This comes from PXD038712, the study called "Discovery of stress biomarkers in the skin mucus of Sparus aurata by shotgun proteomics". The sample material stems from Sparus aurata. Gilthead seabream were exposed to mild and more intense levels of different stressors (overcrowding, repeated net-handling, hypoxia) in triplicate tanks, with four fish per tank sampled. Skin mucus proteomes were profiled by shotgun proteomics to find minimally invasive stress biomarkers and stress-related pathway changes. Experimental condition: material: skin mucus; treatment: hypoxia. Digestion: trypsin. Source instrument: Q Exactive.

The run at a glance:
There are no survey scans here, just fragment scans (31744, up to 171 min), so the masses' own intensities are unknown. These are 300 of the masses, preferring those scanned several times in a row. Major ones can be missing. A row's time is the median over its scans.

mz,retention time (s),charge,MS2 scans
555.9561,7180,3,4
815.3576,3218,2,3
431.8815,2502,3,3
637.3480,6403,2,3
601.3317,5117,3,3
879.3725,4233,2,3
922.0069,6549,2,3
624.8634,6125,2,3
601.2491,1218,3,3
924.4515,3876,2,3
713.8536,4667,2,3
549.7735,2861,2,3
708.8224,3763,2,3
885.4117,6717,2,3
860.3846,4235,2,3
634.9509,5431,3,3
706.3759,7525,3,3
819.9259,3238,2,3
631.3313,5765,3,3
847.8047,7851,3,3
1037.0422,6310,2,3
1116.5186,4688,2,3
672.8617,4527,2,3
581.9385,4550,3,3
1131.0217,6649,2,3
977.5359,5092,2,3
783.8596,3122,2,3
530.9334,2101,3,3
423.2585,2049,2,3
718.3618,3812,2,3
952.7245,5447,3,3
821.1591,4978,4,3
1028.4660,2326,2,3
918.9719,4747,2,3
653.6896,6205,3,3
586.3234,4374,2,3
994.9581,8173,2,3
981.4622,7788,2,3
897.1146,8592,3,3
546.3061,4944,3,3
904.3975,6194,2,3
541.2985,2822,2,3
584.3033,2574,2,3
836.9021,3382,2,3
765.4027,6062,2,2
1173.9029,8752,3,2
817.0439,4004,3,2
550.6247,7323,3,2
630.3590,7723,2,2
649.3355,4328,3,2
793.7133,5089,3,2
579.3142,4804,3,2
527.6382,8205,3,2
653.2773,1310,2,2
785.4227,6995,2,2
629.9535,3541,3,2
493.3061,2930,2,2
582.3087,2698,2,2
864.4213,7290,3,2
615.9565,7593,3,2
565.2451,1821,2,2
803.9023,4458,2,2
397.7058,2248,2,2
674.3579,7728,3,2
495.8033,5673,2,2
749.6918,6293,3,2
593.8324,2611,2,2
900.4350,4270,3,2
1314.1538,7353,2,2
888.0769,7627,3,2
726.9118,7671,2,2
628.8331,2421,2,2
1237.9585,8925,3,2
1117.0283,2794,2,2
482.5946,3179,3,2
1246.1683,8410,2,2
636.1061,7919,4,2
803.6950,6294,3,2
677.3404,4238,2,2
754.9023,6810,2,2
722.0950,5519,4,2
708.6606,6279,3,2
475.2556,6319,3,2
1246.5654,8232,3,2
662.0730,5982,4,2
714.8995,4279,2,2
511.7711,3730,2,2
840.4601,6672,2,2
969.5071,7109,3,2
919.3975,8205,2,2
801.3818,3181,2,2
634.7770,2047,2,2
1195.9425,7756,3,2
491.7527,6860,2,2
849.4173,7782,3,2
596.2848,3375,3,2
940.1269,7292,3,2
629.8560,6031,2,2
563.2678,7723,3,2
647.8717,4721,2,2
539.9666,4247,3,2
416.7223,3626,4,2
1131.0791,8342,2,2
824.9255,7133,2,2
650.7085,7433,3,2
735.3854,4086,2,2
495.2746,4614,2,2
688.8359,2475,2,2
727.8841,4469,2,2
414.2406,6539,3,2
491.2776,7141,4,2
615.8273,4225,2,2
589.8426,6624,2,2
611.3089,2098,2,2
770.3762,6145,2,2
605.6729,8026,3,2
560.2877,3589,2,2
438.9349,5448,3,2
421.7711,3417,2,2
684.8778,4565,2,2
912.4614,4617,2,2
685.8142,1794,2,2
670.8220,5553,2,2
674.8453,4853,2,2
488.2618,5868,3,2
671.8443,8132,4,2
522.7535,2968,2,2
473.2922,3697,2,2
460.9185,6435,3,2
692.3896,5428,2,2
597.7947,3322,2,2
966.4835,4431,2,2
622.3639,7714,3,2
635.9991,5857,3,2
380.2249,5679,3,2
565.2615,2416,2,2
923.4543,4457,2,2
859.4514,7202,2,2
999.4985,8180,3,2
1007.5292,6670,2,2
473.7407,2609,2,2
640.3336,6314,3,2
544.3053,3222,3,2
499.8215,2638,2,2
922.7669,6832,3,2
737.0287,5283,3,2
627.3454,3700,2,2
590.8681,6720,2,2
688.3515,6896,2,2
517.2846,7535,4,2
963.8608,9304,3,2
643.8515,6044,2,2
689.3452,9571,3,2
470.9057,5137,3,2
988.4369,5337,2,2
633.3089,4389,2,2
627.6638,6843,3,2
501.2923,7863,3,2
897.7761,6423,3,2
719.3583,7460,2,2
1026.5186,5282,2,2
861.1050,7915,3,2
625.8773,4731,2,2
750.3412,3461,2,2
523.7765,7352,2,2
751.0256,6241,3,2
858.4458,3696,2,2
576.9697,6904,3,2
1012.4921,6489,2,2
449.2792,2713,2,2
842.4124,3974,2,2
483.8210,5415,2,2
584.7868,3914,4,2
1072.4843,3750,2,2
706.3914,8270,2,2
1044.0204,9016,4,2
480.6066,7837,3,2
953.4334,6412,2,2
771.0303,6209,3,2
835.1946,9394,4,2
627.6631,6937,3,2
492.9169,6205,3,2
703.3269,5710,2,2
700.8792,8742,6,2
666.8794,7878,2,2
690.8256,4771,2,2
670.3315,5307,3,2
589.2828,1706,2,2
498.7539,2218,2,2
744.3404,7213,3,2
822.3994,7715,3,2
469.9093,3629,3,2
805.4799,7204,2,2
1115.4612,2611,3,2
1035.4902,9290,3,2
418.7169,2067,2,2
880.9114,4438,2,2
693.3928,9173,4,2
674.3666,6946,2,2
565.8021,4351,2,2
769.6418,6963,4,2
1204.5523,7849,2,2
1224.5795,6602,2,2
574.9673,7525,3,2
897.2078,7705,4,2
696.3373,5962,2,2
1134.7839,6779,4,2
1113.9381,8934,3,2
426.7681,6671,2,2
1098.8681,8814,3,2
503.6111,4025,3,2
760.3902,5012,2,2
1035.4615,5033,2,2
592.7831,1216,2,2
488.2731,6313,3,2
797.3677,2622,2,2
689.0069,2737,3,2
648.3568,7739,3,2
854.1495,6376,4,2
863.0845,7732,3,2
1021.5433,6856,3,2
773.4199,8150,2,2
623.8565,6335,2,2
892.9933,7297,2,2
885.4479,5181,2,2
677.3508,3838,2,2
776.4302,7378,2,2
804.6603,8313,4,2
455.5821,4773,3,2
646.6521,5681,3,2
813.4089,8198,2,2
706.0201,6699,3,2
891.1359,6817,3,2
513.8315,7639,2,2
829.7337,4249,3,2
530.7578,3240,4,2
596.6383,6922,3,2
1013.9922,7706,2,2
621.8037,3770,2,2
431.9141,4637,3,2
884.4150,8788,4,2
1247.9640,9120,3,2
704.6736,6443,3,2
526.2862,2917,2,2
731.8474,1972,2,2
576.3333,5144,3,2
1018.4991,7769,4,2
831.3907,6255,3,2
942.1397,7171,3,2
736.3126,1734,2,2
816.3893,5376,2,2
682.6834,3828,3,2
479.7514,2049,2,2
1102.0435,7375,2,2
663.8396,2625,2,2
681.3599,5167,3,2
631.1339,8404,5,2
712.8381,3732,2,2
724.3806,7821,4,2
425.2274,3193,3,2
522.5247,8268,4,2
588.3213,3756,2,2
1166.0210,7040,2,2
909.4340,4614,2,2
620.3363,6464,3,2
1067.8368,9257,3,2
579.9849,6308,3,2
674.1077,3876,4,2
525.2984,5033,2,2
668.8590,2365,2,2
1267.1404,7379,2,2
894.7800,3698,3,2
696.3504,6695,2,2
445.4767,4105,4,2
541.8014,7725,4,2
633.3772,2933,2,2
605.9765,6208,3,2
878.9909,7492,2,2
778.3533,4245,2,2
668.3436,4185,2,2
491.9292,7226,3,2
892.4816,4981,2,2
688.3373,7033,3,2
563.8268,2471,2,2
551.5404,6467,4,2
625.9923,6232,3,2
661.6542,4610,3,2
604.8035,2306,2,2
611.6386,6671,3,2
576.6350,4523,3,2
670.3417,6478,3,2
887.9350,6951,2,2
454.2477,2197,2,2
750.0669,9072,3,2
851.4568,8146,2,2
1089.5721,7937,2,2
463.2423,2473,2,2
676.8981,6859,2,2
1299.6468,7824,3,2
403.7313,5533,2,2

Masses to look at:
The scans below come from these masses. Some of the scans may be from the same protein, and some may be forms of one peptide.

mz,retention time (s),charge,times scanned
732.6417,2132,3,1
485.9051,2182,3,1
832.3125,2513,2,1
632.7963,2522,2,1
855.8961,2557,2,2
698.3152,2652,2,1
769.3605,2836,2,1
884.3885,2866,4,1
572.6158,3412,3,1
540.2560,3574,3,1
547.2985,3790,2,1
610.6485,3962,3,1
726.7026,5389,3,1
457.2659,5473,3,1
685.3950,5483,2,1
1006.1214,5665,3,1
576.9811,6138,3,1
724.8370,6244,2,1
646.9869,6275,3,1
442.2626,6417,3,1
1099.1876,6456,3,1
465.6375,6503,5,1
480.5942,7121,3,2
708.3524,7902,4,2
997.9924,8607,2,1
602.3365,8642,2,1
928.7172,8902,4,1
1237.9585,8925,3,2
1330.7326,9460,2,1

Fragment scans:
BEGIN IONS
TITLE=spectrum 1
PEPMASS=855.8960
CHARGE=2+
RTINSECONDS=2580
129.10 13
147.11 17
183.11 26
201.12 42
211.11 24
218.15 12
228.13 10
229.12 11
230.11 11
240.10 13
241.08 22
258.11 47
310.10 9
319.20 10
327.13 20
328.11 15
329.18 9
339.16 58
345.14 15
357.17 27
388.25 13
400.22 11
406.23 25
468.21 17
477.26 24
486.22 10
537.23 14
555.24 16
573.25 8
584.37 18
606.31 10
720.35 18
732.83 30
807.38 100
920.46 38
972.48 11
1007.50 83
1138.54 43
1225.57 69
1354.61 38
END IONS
Top hit: EVQESMSISNEASTAK (confidence 99%)
Protein: F-actin-capping protein subunit alpha (CAPZA2, A0A671V8Q1)
Identified fragments: 147.11 [y1], 218.15 [y2], 319.20 [y3], 406.23 [y4], 477.26 [y5], 606.31 [y6], 720.35 [y7], 807.38 [y8], 920.46 [y9], 1007.50 [y10], 1138.54 [y11], 1225.57 [y12], 1354.61 [y13], 229.12 [b2], 357.17 [b3], 486.22 [b4], 573.25 [b5], 129.10 [y1-H2O], 732.83 [y14-H2O^2], 211.11 [b2-H2O], 339.16 [b3-H2O], 468.21 [b4-H2O], 555.24 [b5-H2O], 201.12 [a2], 329.18 [a3], 228.13 [int(VQ)], 230.11 [int(QE-CO)], 240.10 [int(QE-H2O)], 258.11 [int(QE)], 327.13 [int(QES-H2O)], 345.14 [int(QES)]

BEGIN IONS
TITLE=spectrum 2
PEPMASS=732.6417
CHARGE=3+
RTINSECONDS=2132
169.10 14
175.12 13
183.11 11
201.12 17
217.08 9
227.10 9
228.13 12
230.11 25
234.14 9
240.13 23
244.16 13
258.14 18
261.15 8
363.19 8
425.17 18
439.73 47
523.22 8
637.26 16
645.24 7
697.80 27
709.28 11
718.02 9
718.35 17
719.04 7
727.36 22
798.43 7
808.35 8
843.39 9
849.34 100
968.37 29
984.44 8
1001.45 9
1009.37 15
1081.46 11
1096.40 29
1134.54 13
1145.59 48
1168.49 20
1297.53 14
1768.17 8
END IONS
Top hit: GTVVNSQDAEVSC(+57.02)PDNC(+57.02)ESK (confidence 90%)
Protein: RanBP-type and C3HC4-type zinc finger-containing protein 1 (rbck1, A0A671WSP6)
Identified fragments: 234.14 [y2], 363.19 [y3], 523.22 [y4], 637.26 [y5], 849.34 [y7], 425.17 [y7^2], 1009.37 [y8], 1096.40 [y9], 258.14 [b3], 1001.45 [b10], 240.13 [b3-H2O]
Likely co-fragmented peptide: APESIC(+57.02)VC(+57.02)GESEK, 2+, precursor 733.32. Ions: 169.10 [b2], 709.28 [y6], 808.35 [y7], 968.37 [y8], 1081.46 [y9], 1168.49 [y10], 1297.53 [y11]

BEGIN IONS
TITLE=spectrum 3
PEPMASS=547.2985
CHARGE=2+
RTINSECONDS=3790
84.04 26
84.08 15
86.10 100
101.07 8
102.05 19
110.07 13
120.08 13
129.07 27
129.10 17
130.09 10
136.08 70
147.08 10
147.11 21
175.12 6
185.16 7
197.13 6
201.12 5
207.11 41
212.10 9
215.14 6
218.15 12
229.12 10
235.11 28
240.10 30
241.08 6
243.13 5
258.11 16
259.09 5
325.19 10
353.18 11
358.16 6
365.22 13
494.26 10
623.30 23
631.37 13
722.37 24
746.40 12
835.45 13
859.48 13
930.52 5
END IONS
Top hit: YALDSGVQLK (confidence 99%)
Protein: Ribonuclease (RNASEH2A, A0A671YHT2)
Identified fragments: 147.11 [y1], 631.37 [y6], 746.40 [y7], 859.48 [y8], 930.52 [y9], 235.11 [b2], 129.10 [y1-H2O], 130.09 [y1-NH3], 207.11 [a2], 201.12 [int(LD-CO)], 229.12 [int(LD)], 84.04 [imm Q-NH3], 84.08 [imm K-NH3], 86.10 [imm L/I], 101.07 [imm Q], 136.08 [imm Y]
Likely co-fragmented peptide: EQIVEEFAK, 2+, precursor 546.78. Ions: 218.15 [y2], 258.11 [b2], 365.22 [y3], 494.26 [y4], 623.30 [y5], 722.37 [y6], 835.45 [y7]

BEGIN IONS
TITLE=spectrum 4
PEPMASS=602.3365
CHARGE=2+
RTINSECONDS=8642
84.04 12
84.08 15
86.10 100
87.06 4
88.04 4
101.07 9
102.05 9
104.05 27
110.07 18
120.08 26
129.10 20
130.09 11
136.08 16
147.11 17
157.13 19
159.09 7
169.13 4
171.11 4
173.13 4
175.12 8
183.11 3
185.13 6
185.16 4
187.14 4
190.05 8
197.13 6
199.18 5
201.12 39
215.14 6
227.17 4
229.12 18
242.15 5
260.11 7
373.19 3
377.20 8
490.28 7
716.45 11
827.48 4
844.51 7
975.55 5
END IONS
Top hit: DLMQLILTEK (confidence 99%)
Protein: Tripartite motif-containing protein 16-like (A0A671TRM7)
Identified fragments: 147.11 [y1], 377.20 [y3], 490.28 [y4], 716.45 [y6], 844.51 [y7], 975.55 [y8], 229.12 [b2], 129.10 [y1-H2O], 130.09 [y1-NH3], 88.04 [a1], 201.12 [a2], 187.14 [int(LT-CO)], 197.13 [int(LT-H2O)], 199.18 [int(LI-CO)], 215.14 [int(LT)], 227.17 [int(LI)], 242.15 [int(QL)], 260.11 [int(MQ)], 373.19 [int(LMQ)], 84.04 [imm E-H2O], 84.08 [imm K-NH3], 86.10 [imm L/I], 101.07 [imm Q], 102.05 [imm E], 104.05 [imm M]

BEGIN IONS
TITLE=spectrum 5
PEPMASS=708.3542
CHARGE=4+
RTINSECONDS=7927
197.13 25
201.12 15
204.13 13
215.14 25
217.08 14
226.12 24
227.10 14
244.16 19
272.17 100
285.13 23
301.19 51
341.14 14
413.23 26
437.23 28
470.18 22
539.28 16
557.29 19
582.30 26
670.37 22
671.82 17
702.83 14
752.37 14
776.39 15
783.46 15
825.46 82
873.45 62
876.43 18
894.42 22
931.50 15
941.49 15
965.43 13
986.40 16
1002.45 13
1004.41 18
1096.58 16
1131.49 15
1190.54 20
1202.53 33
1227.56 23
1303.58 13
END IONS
Top hit: DTSDKPADSSFQGITALDGVPFSLHPK (confidence 60%)
Protein: Multivesicular body subunit 12A (mvb12a, A0A671WEV6), if the peptide is right
Identified fragments: 244.16 [y2], 825.46 [y7], 413.23 [y7^2], 1096.58 [y10], 217.08 [b2], 1004.41 [b10], 986.40 [b10-H2O]
Likely co-fragmented peptide: SGLGELILPENEPGSSIMPGK, 3+, precursor 709.03. Ions: 204.13 [y2], 301.19 [y3], 557.29 [b6], 670.37 [b7], 776.39 [y8], 783.46 [b8], 873.45 [y9]

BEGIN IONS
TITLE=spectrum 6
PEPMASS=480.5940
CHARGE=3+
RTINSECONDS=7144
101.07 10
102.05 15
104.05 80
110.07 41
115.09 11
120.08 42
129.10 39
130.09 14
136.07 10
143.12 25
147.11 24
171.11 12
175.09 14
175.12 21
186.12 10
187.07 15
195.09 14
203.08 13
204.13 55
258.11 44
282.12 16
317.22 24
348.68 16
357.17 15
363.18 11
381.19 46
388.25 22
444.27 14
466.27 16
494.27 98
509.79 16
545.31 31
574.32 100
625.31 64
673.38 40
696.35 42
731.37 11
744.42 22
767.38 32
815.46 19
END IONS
Top hit: HGSVIMAAVGEAIGK (confidence 99%)
Protein: Alpha-2 globin (Q19LH2)
Identified fragments: 147.11 [y1], 204.13 [y2], 317.22 [y3], 388.25 [y4], 574.32 [y6], 673.38 [y7], 744.42 [y8], 815.46 [y9], 195.09 [b2], 282.12 [b3], 381.19 [b4], 494.27 [b5], 625.31 [b6], 696.35 [b7], 348.68 [b7^2], 767.38 [b8], 129.10 [y1-H2O], 130.09 [y1-NH3], 186.12 [y2-H2O], 363.18 [b4-H2O], 466.27 [a5], 143.12 [int(AV-CO)], 171.11 [int(AV)], 175.09 [int(MA-CO)], 187.07 [int(GE)], 203.08 [int(MA)], 258.11 [int(GEA)], 357.17 [int(AVGE)], 102.05 [imm E], 104.05 [imm M], 110.07 [imm H]

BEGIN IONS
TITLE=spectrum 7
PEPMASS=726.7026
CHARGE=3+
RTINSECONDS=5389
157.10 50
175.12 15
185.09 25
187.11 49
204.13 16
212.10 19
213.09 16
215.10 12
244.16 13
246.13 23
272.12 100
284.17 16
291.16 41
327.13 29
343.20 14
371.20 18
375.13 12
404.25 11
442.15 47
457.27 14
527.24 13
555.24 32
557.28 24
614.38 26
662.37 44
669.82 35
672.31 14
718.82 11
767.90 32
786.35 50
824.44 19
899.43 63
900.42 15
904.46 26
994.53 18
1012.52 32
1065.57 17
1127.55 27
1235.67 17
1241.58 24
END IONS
Top hit: GVDVC(+57.02)INNAGLAHNEPLLSGK (confidence 99%)
Protein: Dehydrogenase/reductase SDR family member 11 (DHRS11, A0A671YFM2)
Identified fragments: 204.13 [y2], 291.16 [y3], 404.25 [y4], 614.38 [y6], 994.53 [y9], 1065.57 [y10], 1235.67 [y12], 767.90 [y15^2], 824.44 [y16^2], 904.46 [y17^2], 157.10 [b2], 272.12 [b3], 187.11 [y2-NH3], 375.13 [int(DVC(+57.02))]

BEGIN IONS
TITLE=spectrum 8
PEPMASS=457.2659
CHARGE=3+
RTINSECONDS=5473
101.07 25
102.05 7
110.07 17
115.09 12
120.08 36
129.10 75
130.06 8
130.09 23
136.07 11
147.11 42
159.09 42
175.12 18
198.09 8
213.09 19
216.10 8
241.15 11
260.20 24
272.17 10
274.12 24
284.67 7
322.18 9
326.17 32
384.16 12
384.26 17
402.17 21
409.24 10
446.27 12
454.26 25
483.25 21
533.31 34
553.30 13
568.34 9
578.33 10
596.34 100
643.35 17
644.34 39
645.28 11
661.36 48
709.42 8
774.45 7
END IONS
Top hit: AAKPDLIQSWIK (confidence 99%)
Protein: non-specific serine/threonine protein kinase (VRK1, A0A671XG79)
Identified fragments: 147.11 [y1], 260.20 [y2], 446.27 [y3], 533.31 [y4], 661.36 [y5], 774.45 [y6], 483.25 [b5], 596.34 [b6], 709.42 [b7], 129.10 [y1-H2O], 130.09 [y1-NH3], 643.35 [y5-H2O], 644.34 [y5-NH3], 322.18 [y5-H2O^2], 578.33 [b6-H2O], 115.09 [a2], 568.34 [a6], 198.09 [int(QS-H2O)], 213.09 [int(PD)], 216.10 [int(QS)], 274.12 [int(SW)], 326.17 [int(PDL)], 384.16 [int(QSW-H2O)], 402.17 [int(QSW)], 454.26 [int(KPDL)], 101.07 [imm Q], 159.09 [imm W]

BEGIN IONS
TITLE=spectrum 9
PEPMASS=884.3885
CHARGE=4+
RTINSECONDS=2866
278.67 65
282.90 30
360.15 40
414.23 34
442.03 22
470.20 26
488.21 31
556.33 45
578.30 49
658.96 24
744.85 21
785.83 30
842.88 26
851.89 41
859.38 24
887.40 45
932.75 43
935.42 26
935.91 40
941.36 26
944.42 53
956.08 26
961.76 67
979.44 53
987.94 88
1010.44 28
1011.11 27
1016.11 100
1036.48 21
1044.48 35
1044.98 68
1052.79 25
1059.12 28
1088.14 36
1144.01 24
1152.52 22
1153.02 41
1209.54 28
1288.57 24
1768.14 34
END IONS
Top hit: ASNSQYSGYGTNSELSNASESEDVNDRDQRPR with an M+1 precursor (confidence 98%)
Protein: FMR1 autosomal homolog 2 (FXR2, A0A671XTU1)
Identified fragments: 556.33 [y4], 278.67 [y4^2], 414.23 [y6^2], 578.30 [y9^2], 851.89 [y14^2], 887.40 [y15^2], 944.42 [y16^2], 987.94 [y17^2], 658.96 [y17^3], 1044.48 [y18^2], 1152.52 [y20^2], 1209.54 [y21^2], 1288.57 [y23^2], 859.38 [y23^3], 932.75 [y25^3], 961.76 [y26^3], 1016.11 [y27^3], 360.15 [b4], 488.21 [b5], 842.88 [y14-H2O^2], 935.42 [y16-H2O^2], 935.91 [y16-NH3^2], 1144.01 [y20-NH3^2], 470.20 [b5-H2O], 941.36 [b9-NH3], 1044.98 [y18^2 iso1], 1153.02 [y20^2 iso1]

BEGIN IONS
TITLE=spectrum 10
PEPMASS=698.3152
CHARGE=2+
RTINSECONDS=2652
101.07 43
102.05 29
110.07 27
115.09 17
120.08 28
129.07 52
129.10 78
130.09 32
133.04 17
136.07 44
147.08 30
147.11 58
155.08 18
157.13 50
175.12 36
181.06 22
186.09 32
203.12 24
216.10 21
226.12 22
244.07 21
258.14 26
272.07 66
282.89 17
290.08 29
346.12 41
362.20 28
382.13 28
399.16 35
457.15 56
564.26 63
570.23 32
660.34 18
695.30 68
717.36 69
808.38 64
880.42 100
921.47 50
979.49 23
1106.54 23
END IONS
Top hit: EC(+57.02)GQLLMSDSQK (confidence 99%)
Protein: PHD finger protein 6 (PHF6, A0A671X141)
Identified fragments: 147.11 [y1], 362.20 [y3], 564.26 [y5], 695.30 [y6], 808.38 [y7], 921.47 [y8], 1106.54 [y10], 290.08 [b2], 129.10 [y1-H2O], 130.09 [y1-NH3], 258.14 [y2-NH3], 272.07 [b2-H2O], 457.15 [b4-H2O], 570.23 [b5-H2O], 102.05 [a1], 186.09 [int(GQ)], 216.10 [int(SQ)], 346.12 [int(C(+57.02)GQ)], 101.07 [imm Q], 133.04 [imm C(cam)]

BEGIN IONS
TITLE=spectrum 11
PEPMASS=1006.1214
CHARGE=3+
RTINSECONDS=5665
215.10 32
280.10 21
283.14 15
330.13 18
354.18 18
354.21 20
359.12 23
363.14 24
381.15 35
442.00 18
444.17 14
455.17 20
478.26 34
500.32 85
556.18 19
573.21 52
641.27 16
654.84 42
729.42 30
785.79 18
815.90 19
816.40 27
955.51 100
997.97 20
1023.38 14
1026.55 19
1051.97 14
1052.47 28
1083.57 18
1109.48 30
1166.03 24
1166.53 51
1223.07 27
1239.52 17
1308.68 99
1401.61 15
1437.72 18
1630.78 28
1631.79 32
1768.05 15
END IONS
Top hit: no reliable match

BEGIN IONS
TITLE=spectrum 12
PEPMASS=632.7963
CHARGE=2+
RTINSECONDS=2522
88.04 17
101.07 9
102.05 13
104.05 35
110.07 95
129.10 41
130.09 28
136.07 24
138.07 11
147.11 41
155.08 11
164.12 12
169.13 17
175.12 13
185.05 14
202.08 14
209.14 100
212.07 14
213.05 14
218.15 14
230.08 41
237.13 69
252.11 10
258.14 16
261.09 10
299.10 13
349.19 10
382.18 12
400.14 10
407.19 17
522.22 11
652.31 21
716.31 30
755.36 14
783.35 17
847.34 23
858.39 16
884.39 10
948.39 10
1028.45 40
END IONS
Top hit: HVYTELDMEK (confidence 80%)
Protein: UBX domain protein 1 (ubxn1, A0A671WJR7), if the peptide is right
Identified fragments: 147.11 [y1], 407.19 [y3], 522.22 [y4], 1028.45 [y8], 237.13 [b2], 858.39 [b7], 129.10 [y1-H2O], 130.09 [y1-NH3], 258.14 [y2-H2O], 382.18 [b3-H2O], 209.14 [a2], 261.09 [int(ME)], 88.04 [imm D], 102.05 [imm E], 104.05 [imm M], 110.07 [imm H], 136.07 [imm Y]

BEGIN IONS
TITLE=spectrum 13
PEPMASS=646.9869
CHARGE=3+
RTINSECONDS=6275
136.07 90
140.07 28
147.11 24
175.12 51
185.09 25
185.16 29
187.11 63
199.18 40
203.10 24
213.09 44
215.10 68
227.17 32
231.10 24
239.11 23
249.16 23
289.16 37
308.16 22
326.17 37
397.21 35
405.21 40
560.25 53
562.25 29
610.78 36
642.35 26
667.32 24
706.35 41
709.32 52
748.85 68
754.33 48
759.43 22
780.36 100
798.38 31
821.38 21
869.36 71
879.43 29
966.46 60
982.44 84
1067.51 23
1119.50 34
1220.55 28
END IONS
Top hit: ETLVYLTHLDYADTER (confidence 99%)
Protein: Exportin-1 (XPO1, A0A671VQ77)
Identified fragments: 175.12 [y1], 405.21 [y3], 754.33 [y6], 869.36 [y7], 982.44 [y8], 1119.50 [y9], 560.25 [y9^2], 1220.55 [y10], 610.78 [y10^2], 667.32 [y11^2], 748.85 [y12^2], 798.38 [y13^2], 231.10 [b2], 213.09 [b2-H2O], 326.17 [b3-H2O], 203.10 [a2], 239.11 [int(TH)], 136.07 [imm Y]

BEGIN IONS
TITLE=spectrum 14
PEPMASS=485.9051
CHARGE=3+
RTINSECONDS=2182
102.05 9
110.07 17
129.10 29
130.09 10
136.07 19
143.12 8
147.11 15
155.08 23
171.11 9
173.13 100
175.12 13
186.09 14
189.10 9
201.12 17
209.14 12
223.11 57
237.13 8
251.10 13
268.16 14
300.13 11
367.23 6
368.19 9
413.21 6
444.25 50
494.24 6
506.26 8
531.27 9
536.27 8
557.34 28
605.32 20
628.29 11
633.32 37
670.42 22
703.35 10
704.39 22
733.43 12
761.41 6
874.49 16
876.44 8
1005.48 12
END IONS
Top hit: SLSYEDKPPYEK (confidence 99%)
Protein: non-specific serine/threonine protein kinase (VRK1, A0A671XG79)
Identified fragments: 147.11 [y1], 536.27 [y4], 633.32 [y5], 761.41 [y6], 876.44 [y7], 1005.48 [y8], 628.29 [y10^2], 201.12 [b2], 129.10 [y1-H2O], 130.09 [y1-NH3], 494.24 [y8-H2O^2], 173.13 [a2], 102.05 [imm E], 136.07 [imm Y]

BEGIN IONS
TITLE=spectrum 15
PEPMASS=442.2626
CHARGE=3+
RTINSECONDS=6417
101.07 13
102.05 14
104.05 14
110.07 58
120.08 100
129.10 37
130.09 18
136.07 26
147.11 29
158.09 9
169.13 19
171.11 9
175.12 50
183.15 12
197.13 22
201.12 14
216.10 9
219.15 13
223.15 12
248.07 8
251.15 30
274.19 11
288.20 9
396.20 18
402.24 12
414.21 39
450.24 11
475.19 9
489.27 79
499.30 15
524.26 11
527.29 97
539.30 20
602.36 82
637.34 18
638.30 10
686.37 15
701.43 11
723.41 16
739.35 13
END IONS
Top hit: HLYLPVLSQVR (confidence 99%)
Protein: a variant or close relative of Exportin-1 (XPO1, A0A671VQ77)
Identified fragments: 175.12 [y1], 274.19 [y2], 402.24 [y3], 489.27 [y4], 602.36 [y5], 701.43 [y6], 251.15 [b2], 414.21 [b3], 527.29 [b4], 723.41 [b6], 158.09 [y1-NH3], 396.20 [b3-H2O], 223.15 [a2], 499.30 [a4], 169.13 [int(PV-CO)], 197.13 [int(PV)], 201.12 [int(LS)], 216.10 [int(SQ)], 101.07 [imm Q], 110.07 [imm H], 136.07 [imm Y]

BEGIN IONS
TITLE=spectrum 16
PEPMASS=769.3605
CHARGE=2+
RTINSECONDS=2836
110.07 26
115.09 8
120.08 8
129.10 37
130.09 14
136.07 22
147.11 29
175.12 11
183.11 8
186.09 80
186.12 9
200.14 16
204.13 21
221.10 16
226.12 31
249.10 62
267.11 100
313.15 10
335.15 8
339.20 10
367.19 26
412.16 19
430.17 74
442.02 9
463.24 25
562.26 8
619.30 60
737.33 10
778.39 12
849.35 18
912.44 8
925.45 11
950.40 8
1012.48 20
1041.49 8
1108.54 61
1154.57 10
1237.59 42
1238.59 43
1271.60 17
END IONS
Top hit: EHYPNGVC(+57.02)TIYGK (confidence 90%)
Protein: F-actin-capping protein subunit alpha (CAPZA2, A0A671V8Q1)
Identified fragments: 147.11 [y1], 204.13 [y2], 367.19 [y3], 1108.54 [y10], 1271.60 [y11], 267.11 [b2], 430.17 [b3], 129.10 [y1-H2O], 130.09 [y1-NH3], 186.12 [y2-H2O], 249.10 [b2-H2O], 412.16 [b3-H2O], 110.07 [imm H], 136.07 [imm Y]
Likely co-fragmented peptide: ANIPQSFTVDC(+57.02)RK, 2+, precursor 768.39. Ions: 186.09 [b2], 463.24 [y3], 778.39 [y6], 925.45 [y7], 1012.48 [y8], 1237.59 [y10]

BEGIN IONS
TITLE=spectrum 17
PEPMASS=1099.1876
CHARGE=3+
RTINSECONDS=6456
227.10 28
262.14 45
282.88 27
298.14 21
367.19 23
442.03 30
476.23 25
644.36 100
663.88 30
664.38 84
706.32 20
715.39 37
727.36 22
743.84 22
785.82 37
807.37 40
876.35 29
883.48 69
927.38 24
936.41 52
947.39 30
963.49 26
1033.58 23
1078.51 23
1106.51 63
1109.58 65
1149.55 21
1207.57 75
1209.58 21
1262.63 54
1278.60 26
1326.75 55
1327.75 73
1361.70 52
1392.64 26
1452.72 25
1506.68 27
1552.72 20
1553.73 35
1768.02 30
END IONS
Top hit: VGEAGAEIVHDALVQNGENNATGLETTEAEEK (confidence 90%)
Protein: Paralemmin 3 (palm3, A0A671U4L7)
Identified fragments: 476.23 [y4], 706.32 [y6], 807.37 [y7], 936.41 [y8], 1106.51 [y10], 1207.57 [y11], 1278.60 [y12], 1392.64 [y13], 1506.68 [y14], 727.36 [b8], 963.49 [b10], 1078.51 [b11], 1149.55 [b12], 1262.63 [b13], 1361.70 [b14]

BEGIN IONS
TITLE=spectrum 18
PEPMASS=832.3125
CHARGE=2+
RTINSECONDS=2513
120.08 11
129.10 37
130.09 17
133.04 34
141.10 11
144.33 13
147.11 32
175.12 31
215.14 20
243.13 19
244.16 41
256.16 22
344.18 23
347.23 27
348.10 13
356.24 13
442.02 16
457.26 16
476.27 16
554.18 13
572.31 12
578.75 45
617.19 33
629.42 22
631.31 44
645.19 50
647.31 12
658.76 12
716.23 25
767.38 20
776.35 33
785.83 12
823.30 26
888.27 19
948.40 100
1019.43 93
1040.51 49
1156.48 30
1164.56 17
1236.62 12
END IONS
Top hit: C(+39.99)GFC(+57.02)HAGDEENQTR (confidence 70%)
Protein: PHD finger protein 6 (PHF6, A0A671X141), if the peptide is right
Identified fragments: 175.12 [y1], 647.31 [y5], 776.35 [y6], 948.40 [y8], 1019.43 [y9], 1156.48 [y10], 578.75 [y10^2], 658.76 [y11^2], 348.10 [b3], 645.19 [b5], 716.23 [b6], 888.27 [b8], 617.19 [a5], 823.30 [parent-H2O^2], 120.08 [imm F], 133.04 [imm C(cam)]

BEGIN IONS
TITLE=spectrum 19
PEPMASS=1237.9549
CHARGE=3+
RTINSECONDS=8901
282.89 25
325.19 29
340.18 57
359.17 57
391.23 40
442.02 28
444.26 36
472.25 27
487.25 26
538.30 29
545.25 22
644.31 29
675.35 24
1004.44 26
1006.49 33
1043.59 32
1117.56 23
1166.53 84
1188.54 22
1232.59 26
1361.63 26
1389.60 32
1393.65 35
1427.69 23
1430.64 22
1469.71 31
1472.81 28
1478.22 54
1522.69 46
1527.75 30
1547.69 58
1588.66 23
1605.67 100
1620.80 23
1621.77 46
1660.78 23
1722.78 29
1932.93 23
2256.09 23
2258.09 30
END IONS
Top hit: IPNFWVTTFVNHPQVSALLGEEDEEALHYLSR (confidence 90%)
Protein: SET nuclear proto-oncogene (seta, A0A671X7Q3)
Identified fragments: 538.30 [y4], 675.35 [y5], 1117.56 [y9], 1232.59 [y10], 1361.63 [y11], 1547.69 [y13], 1660.78 [y14], 2256.09 [y20], 1427.69 [y25^2], 1478.22 [y26^2], 1527.75 [y27^2], 1620.80 [y28^2], 325.19 [b3], 472.25 [b4], 1469.71 [y26-NH3^2], 444.26 [a4], 359.17 [int(PNF)], 545.25 [int(PNFW)], 644.31 [int(PNFWV)]

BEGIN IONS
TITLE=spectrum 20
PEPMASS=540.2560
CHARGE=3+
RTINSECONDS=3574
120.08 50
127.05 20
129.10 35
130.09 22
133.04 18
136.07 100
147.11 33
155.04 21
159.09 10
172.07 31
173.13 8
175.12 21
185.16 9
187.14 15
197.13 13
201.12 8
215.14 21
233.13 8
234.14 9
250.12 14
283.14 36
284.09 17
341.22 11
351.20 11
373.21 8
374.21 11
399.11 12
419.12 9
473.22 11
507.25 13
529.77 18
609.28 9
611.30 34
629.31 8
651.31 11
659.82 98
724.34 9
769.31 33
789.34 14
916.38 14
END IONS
Top hit: unknown

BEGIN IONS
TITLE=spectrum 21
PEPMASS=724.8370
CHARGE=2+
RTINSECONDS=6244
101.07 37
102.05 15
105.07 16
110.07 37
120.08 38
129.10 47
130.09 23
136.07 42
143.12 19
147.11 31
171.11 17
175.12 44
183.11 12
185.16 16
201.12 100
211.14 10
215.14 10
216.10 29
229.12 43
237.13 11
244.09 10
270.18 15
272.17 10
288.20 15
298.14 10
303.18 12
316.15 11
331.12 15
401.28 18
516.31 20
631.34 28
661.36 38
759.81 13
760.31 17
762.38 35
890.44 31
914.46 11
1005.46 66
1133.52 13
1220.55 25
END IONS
Top hit: DLSQDQMDDILR (confidence 99%)
Protein: Sodium/potassium-transporting ATPase subunit alpha (atp1a3a, A0A671TJJ6)
Identified fragments: 175.12 [y1], 288.20 [y2], 401.28 [y3], 516.31 [y4], 631.34 [y5], 762.38 [y6], 890.44 [y7], 1005.46 [y8], 1133.52 [y9], 1220.55 [y10], 229.12 [b2], 316.15 [b3], 298.14 [b3-H2O], 201.12 [a2], 216.10 [int(SQ)], 244.09 [int(QD)], 331.12 [int(SQD)], 101.07 [imm Q]

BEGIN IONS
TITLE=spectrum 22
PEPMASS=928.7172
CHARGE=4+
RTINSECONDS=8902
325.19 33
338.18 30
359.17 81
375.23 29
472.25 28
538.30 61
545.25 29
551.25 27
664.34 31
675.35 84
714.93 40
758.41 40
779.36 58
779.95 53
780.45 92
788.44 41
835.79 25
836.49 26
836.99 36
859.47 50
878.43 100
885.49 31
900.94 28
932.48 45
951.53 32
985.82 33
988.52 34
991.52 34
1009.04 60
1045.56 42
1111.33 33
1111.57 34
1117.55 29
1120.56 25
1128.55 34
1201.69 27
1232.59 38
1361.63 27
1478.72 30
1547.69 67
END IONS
The same neutral mass as scan 19, at another charge and at about the same time. The peaks in common include scan 19's b3, b4, y4, y5, y9, y10, y11 and y13.
Top hit: IPNFWVTTFVNHPQVSALLGEEDEEALHYLSR (confidence 90%)
Protein: SET nuclear proto-oncogene (seta, A0A671X7Q3)
Identified fragments: 375.23 [y3], 538.30 [y4], 675.35 [y5], 338.18 [y5^2], 788.44 [y6], 859.47 [y7], 988.52 [y8], 1117.55 [y9], 1232.59 [y10], 1361.63 [y11], 1547.69 [y13], 1128.55 [y20^2], 985.82 [y26^3], 325.19 [b3], 472.25 [b4], 878.43 [y15-H2O^2], 359.17 [int(PNF)], 545.25 [int(PNFW)]

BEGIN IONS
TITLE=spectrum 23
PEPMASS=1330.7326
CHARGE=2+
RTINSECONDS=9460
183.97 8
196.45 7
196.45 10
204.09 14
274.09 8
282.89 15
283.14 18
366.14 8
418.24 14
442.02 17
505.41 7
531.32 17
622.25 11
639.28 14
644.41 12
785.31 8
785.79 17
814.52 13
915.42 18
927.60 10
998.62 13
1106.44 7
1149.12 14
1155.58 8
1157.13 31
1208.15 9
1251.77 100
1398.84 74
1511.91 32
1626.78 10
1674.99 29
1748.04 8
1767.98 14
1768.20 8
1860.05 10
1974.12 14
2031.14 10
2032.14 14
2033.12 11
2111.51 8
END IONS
Top hit: VFTPGQGNNAYIFPGVALAVILSGVR (confidence 99%)
Protein: Malic enzyme (ME2, A0A671UBY2)
Identified fragments: 418.24 [y4], 531.32 [y5], 644.41 [y6], 814.52 [y8], 927.60 [y9], 998.62 [y10], 1251.77 [y13], 1398.84 [y14], 1511.91 [y15], 1674.99 [y16], 1860.05 [y18], 1974.12 [y19], 2031.14 [y20], 1157.13 [y23^2], 915.42 [b9], 283.14 [int(PGQ)], 2032.14 [y20 iso1]

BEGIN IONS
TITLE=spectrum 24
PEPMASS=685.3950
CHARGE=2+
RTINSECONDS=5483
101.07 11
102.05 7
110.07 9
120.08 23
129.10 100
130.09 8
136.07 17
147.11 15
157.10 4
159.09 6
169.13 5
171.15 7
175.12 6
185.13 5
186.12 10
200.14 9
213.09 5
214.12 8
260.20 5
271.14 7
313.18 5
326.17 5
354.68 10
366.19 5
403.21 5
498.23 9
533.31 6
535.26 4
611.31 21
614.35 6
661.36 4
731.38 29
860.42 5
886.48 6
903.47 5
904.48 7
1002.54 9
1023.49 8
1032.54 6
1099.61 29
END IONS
Same neutral mass as scan 8, in a different charge state and at about the same time. Recurring here: that scan's y1, y2, y4 and y5.
Top hit: AAKPDLIQSWIK (confidence 99%)
Protein: non-specific serine/threonine protein kinase (VRK1, A0A671XG79)
Identified fragments: 147.11 [y1], 260.20 [y2], 533.31 [y4], 661.36 [y5], 1099.61 [y9], 614.35 [y10^2], 129.10 [y1-H2O], 130.09 [y1-NH3], 101.07 [imm Q], 159.09 [imm W]

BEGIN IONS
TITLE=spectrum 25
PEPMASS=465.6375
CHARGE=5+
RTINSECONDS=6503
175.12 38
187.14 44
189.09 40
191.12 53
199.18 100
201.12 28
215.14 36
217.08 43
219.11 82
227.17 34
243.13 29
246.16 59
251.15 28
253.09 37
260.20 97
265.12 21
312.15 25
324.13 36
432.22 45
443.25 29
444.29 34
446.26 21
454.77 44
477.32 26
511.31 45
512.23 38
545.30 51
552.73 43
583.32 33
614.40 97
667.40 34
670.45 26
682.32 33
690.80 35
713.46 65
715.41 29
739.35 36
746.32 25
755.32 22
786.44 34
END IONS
Top hit: LLDTLEYIHDHEYVHADIK (confidence 90%)
Protein: non-specific serine/threonine protein kinase (VRK1, A0A671XG79)
Identified fragments: 260.20 [y2], 446.26 [y4], 583.32 [y5], 682.32 [y11^2], 227.17 [b2], 443.25 [b4], 199.18 [a2], 324.13 [int(HAD)]

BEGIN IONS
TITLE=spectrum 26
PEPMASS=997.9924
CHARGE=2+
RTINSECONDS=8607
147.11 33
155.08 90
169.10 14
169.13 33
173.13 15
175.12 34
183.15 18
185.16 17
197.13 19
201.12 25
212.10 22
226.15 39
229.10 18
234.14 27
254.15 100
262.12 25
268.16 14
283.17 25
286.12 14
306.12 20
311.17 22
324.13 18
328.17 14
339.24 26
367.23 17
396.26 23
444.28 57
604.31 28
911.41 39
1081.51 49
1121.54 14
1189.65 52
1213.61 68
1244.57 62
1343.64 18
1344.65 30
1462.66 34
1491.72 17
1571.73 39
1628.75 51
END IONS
Top hit: GPVLGPMVYGIC(+57.02)FC(+57.02)PISK (confidence 90%)
Protein: Ribonuclease (RNASEH2A, A0A671YHT2)
Identified fragments: 147.11 [y1], 234.14 [y2], 444.28 [y4], 604.31 [y5], 911.41 [y7], 1081.51 [y9], 1244.57 [y10], 1343.64 [y11], 1571.73 [y13], 1628.75 [y14], 155.08 [b2], 254.15 [b3], 367.23 [b4], 226.15 [a3], 339.24 [a4], 169.13 [int(PV-CO)], 173.13 [int(IS-CO)], 197.13 [int(PV)], 201.12 [int(IS)], 229.10 [int(PM)], 268.16 [int(LGP)], 286.12 [int(GPM)], 328.17 [int(PMV)]

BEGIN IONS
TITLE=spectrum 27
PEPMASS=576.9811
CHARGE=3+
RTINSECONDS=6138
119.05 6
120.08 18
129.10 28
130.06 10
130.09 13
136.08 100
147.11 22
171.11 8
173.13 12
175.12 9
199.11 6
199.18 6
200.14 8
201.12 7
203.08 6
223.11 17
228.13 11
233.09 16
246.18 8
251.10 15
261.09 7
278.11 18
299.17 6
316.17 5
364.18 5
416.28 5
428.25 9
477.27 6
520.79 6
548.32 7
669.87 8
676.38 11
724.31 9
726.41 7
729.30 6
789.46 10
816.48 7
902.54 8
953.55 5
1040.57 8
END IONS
Top hit: YNLNALSHDTAIGLVK (confidence 99%)
Protein: Ribonuclease (RNASEH2A, A0A671YHT2)
Identified fragments: 147.11 [y1], 246.18 [y2], 416.28 [y4], 816.48 [y8], 477.27 [y9^2], 1040.57 [y10], 520.79 [y10^2], 669.87 [y13^2], 726.41 [y14^2], 278.11 [b2], 129.10 [y1-H2O], 130.09 [y1-NH3], 261.09 [b2-NH3], 171.11 [int(IG)], 173.13 [int(LS-CO)], 200.14 [int(NL-CO)], 201.12 [int(LS)], 228.13 [int(NL)], 299.17 [int(LNA)], 136.08 [imm Y]

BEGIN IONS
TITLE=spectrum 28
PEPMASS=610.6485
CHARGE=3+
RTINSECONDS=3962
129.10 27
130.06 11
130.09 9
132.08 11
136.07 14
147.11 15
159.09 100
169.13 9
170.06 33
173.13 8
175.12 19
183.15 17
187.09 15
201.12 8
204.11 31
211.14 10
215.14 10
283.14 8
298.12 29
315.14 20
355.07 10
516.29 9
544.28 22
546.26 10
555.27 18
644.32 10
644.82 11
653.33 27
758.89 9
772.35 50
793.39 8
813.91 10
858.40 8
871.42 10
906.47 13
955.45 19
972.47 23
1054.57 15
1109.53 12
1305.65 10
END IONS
Top hit: WQPIPVHTVPQNEER (confidence 99%)
Protein: Lysosomal acid phosphatase (ACP2, A0A671U5Z9)
Identified fragments: 175.12 [y1], 772.35 [y6], 871.42 [y7], 972.47 [y8], 1109.53 [y9], 555.27 [y9^2], 1305.65 [y11], 653.33 [y11^2], 315.14 [b2], 546.26 [y9-H2O^2], 644.32 [y11-H2O^2], 813.91 [y14-NH3^2], 298.12 [b2-NH3], 173.13 [int(TV-CO)], 183.15 [int(PI-CO)], 201.12 [int(TV)], 211.14 [int(PI)], 159.09 [imm W], 644.82 [y11-H2O^2 iso1]

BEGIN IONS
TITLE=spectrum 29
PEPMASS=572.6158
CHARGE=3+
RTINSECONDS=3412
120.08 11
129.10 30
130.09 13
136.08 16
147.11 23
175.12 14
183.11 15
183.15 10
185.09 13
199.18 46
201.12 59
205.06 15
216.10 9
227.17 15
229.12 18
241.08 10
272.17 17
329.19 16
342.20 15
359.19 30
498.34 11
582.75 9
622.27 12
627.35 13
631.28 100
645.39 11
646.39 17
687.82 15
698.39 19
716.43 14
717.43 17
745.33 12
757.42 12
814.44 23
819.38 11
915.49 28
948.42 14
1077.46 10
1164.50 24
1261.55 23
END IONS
Top hit: ILDLPSEEEEEREK (confidence 99%)
Protein: Serrate RNA effector molecule homolog (Arabidopsis) (SRRT, A0A671W934)
Identified fragments: 147.11 [y1], 819.38 [y6], 948.42 [y7], 1077.46 [y8], 1164.50 [y9], 582.75 [y9^2], 1261.55 [y10], 631.28 [y10^2], 687.82 [y11^2], 745.33 [y12^2], 227.17 [b2], 342.20 [b3], 129.10 [y1-H2O], 130.09 [y1-NH3], 622.27 [y10-H2O^2], 199.18 [a2], 185.09 [int(PS)]
Likely co-fragmented peptide: EVTGGSDLLPR, 2+, precursor 572.30. Ions: 175.12 [y1], 229.12 [b2], 272.17 [y2], 498.34 [y4], 757.42 [y7], 814.44 [y8], 915.49 [y9]

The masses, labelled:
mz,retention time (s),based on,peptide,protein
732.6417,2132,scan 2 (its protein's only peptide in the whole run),GTVVNSQDAEVSC(+57.02)PDNC(+57.02)ESK,rbck1 (rests on one peptide)
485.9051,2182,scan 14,SLSYEDKPPYEK,VRK1
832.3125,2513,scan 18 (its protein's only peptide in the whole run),C(+39.99)GFC(+57.02)HAGDEENQTR (uncertain),"PHF6, if the peptide is right (rests on one peptide)"
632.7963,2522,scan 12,HVYTELDMEK (uncertain),"ubxn1, if the peptide is right"
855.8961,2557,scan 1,EVQESMSISNEASTAK,CAPZA2
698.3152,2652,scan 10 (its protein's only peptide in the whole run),EC(+57.02)GQLLMSDSQK,PHF6 (rests on one peptide)
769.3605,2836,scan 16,EHYPNGVC(+57.02)TIYGK,CAPZA2
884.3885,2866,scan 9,ASNSQYSGYGTNSELSNASESEDVNDRDQRPR with an M+1 precursor,FXR2
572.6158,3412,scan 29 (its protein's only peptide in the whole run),ILDLPSEEEEEREK,SRRT (rests on one peptide)
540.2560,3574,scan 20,unknown,-
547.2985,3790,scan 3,YALDSGVQLK,RNASEH2A
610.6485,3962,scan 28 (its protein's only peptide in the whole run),WQPIPVHTVPQNEER,ACP2 (rests on one peptide)
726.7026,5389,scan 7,GVDVC(+57.02)INNAGLAHNEPLLSGK,DHRS11
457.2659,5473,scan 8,AAKPDLIQSWIK,VRK1
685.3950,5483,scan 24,AAKPDLIQSWIK,VRK1
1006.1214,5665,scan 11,unknown,-
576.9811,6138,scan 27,YNLNALSHDTAIGLVK,RNASEH2A
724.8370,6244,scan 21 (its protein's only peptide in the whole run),DLSQDQMDDILR,atp1a3a (rests on one peptide)
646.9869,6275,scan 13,ETLVYLTHLDYADTER,XPO1
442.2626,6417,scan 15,HLYLPVLSQVR,a variant or close relative of XPO1
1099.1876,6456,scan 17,VGEAGAEIVHDALVQNGENNATGLETTEAEEK,palm3
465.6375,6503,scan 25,LLDTLEYIHDHEYVHADIK,VRK1
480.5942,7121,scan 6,HGSVIMAAVGEAIGK,Alpha-2 globin (Q19LH2)
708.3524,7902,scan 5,DTSDKPADSSFQGITALDGVPFSLHPK (uncertain),"mvb12a, if the peptide is right"
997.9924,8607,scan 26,GPVLGPMVYGIC(+57.02)FC(+57.02)PISK,RNASEH2A
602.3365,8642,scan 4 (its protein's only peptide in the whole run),DLMQLILTEK,Tripartite motif-containing protein 16-like (A0A671TRM7) (rests on one peptide)
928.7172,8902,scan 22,IPNFWVTTFVNHPQVSALLGEEDEEALHYLSR,seta
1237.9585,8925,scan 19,IPNFWVTTFVNHPQVSALLGEEDEEALHYLSR,seta
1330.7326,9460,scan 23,VFTPGQGNNAYIFPGVALAVILSGVR,ME2

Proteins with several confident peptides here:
- Scans 1 and 16: 2 peptides of F-actin-capping protein subunit alpha (CAPZA2, A0A671V8Q1). These scans cover residues 150-162 and 227-242 of its 302 residues.
- Scans 3, 26 and 27: 3 peptides of Ribonuclease (RNASEH2A, A0A671YHT2). These scans cover residues 39-56 and 112-137 of its 308 residues.
- Scans 8, 14, 24 and 25: 3 peptides of non-specific serine/threonine protein kinase (VRK1, A0A671XG79). These scans cover residues 90-101, 161-179 and 308-319 of its 438 residues.
- Scans 13 and 15: 2 peptides of Exportin-1 (XPO1, A0A671VQ77) or of its close relatives.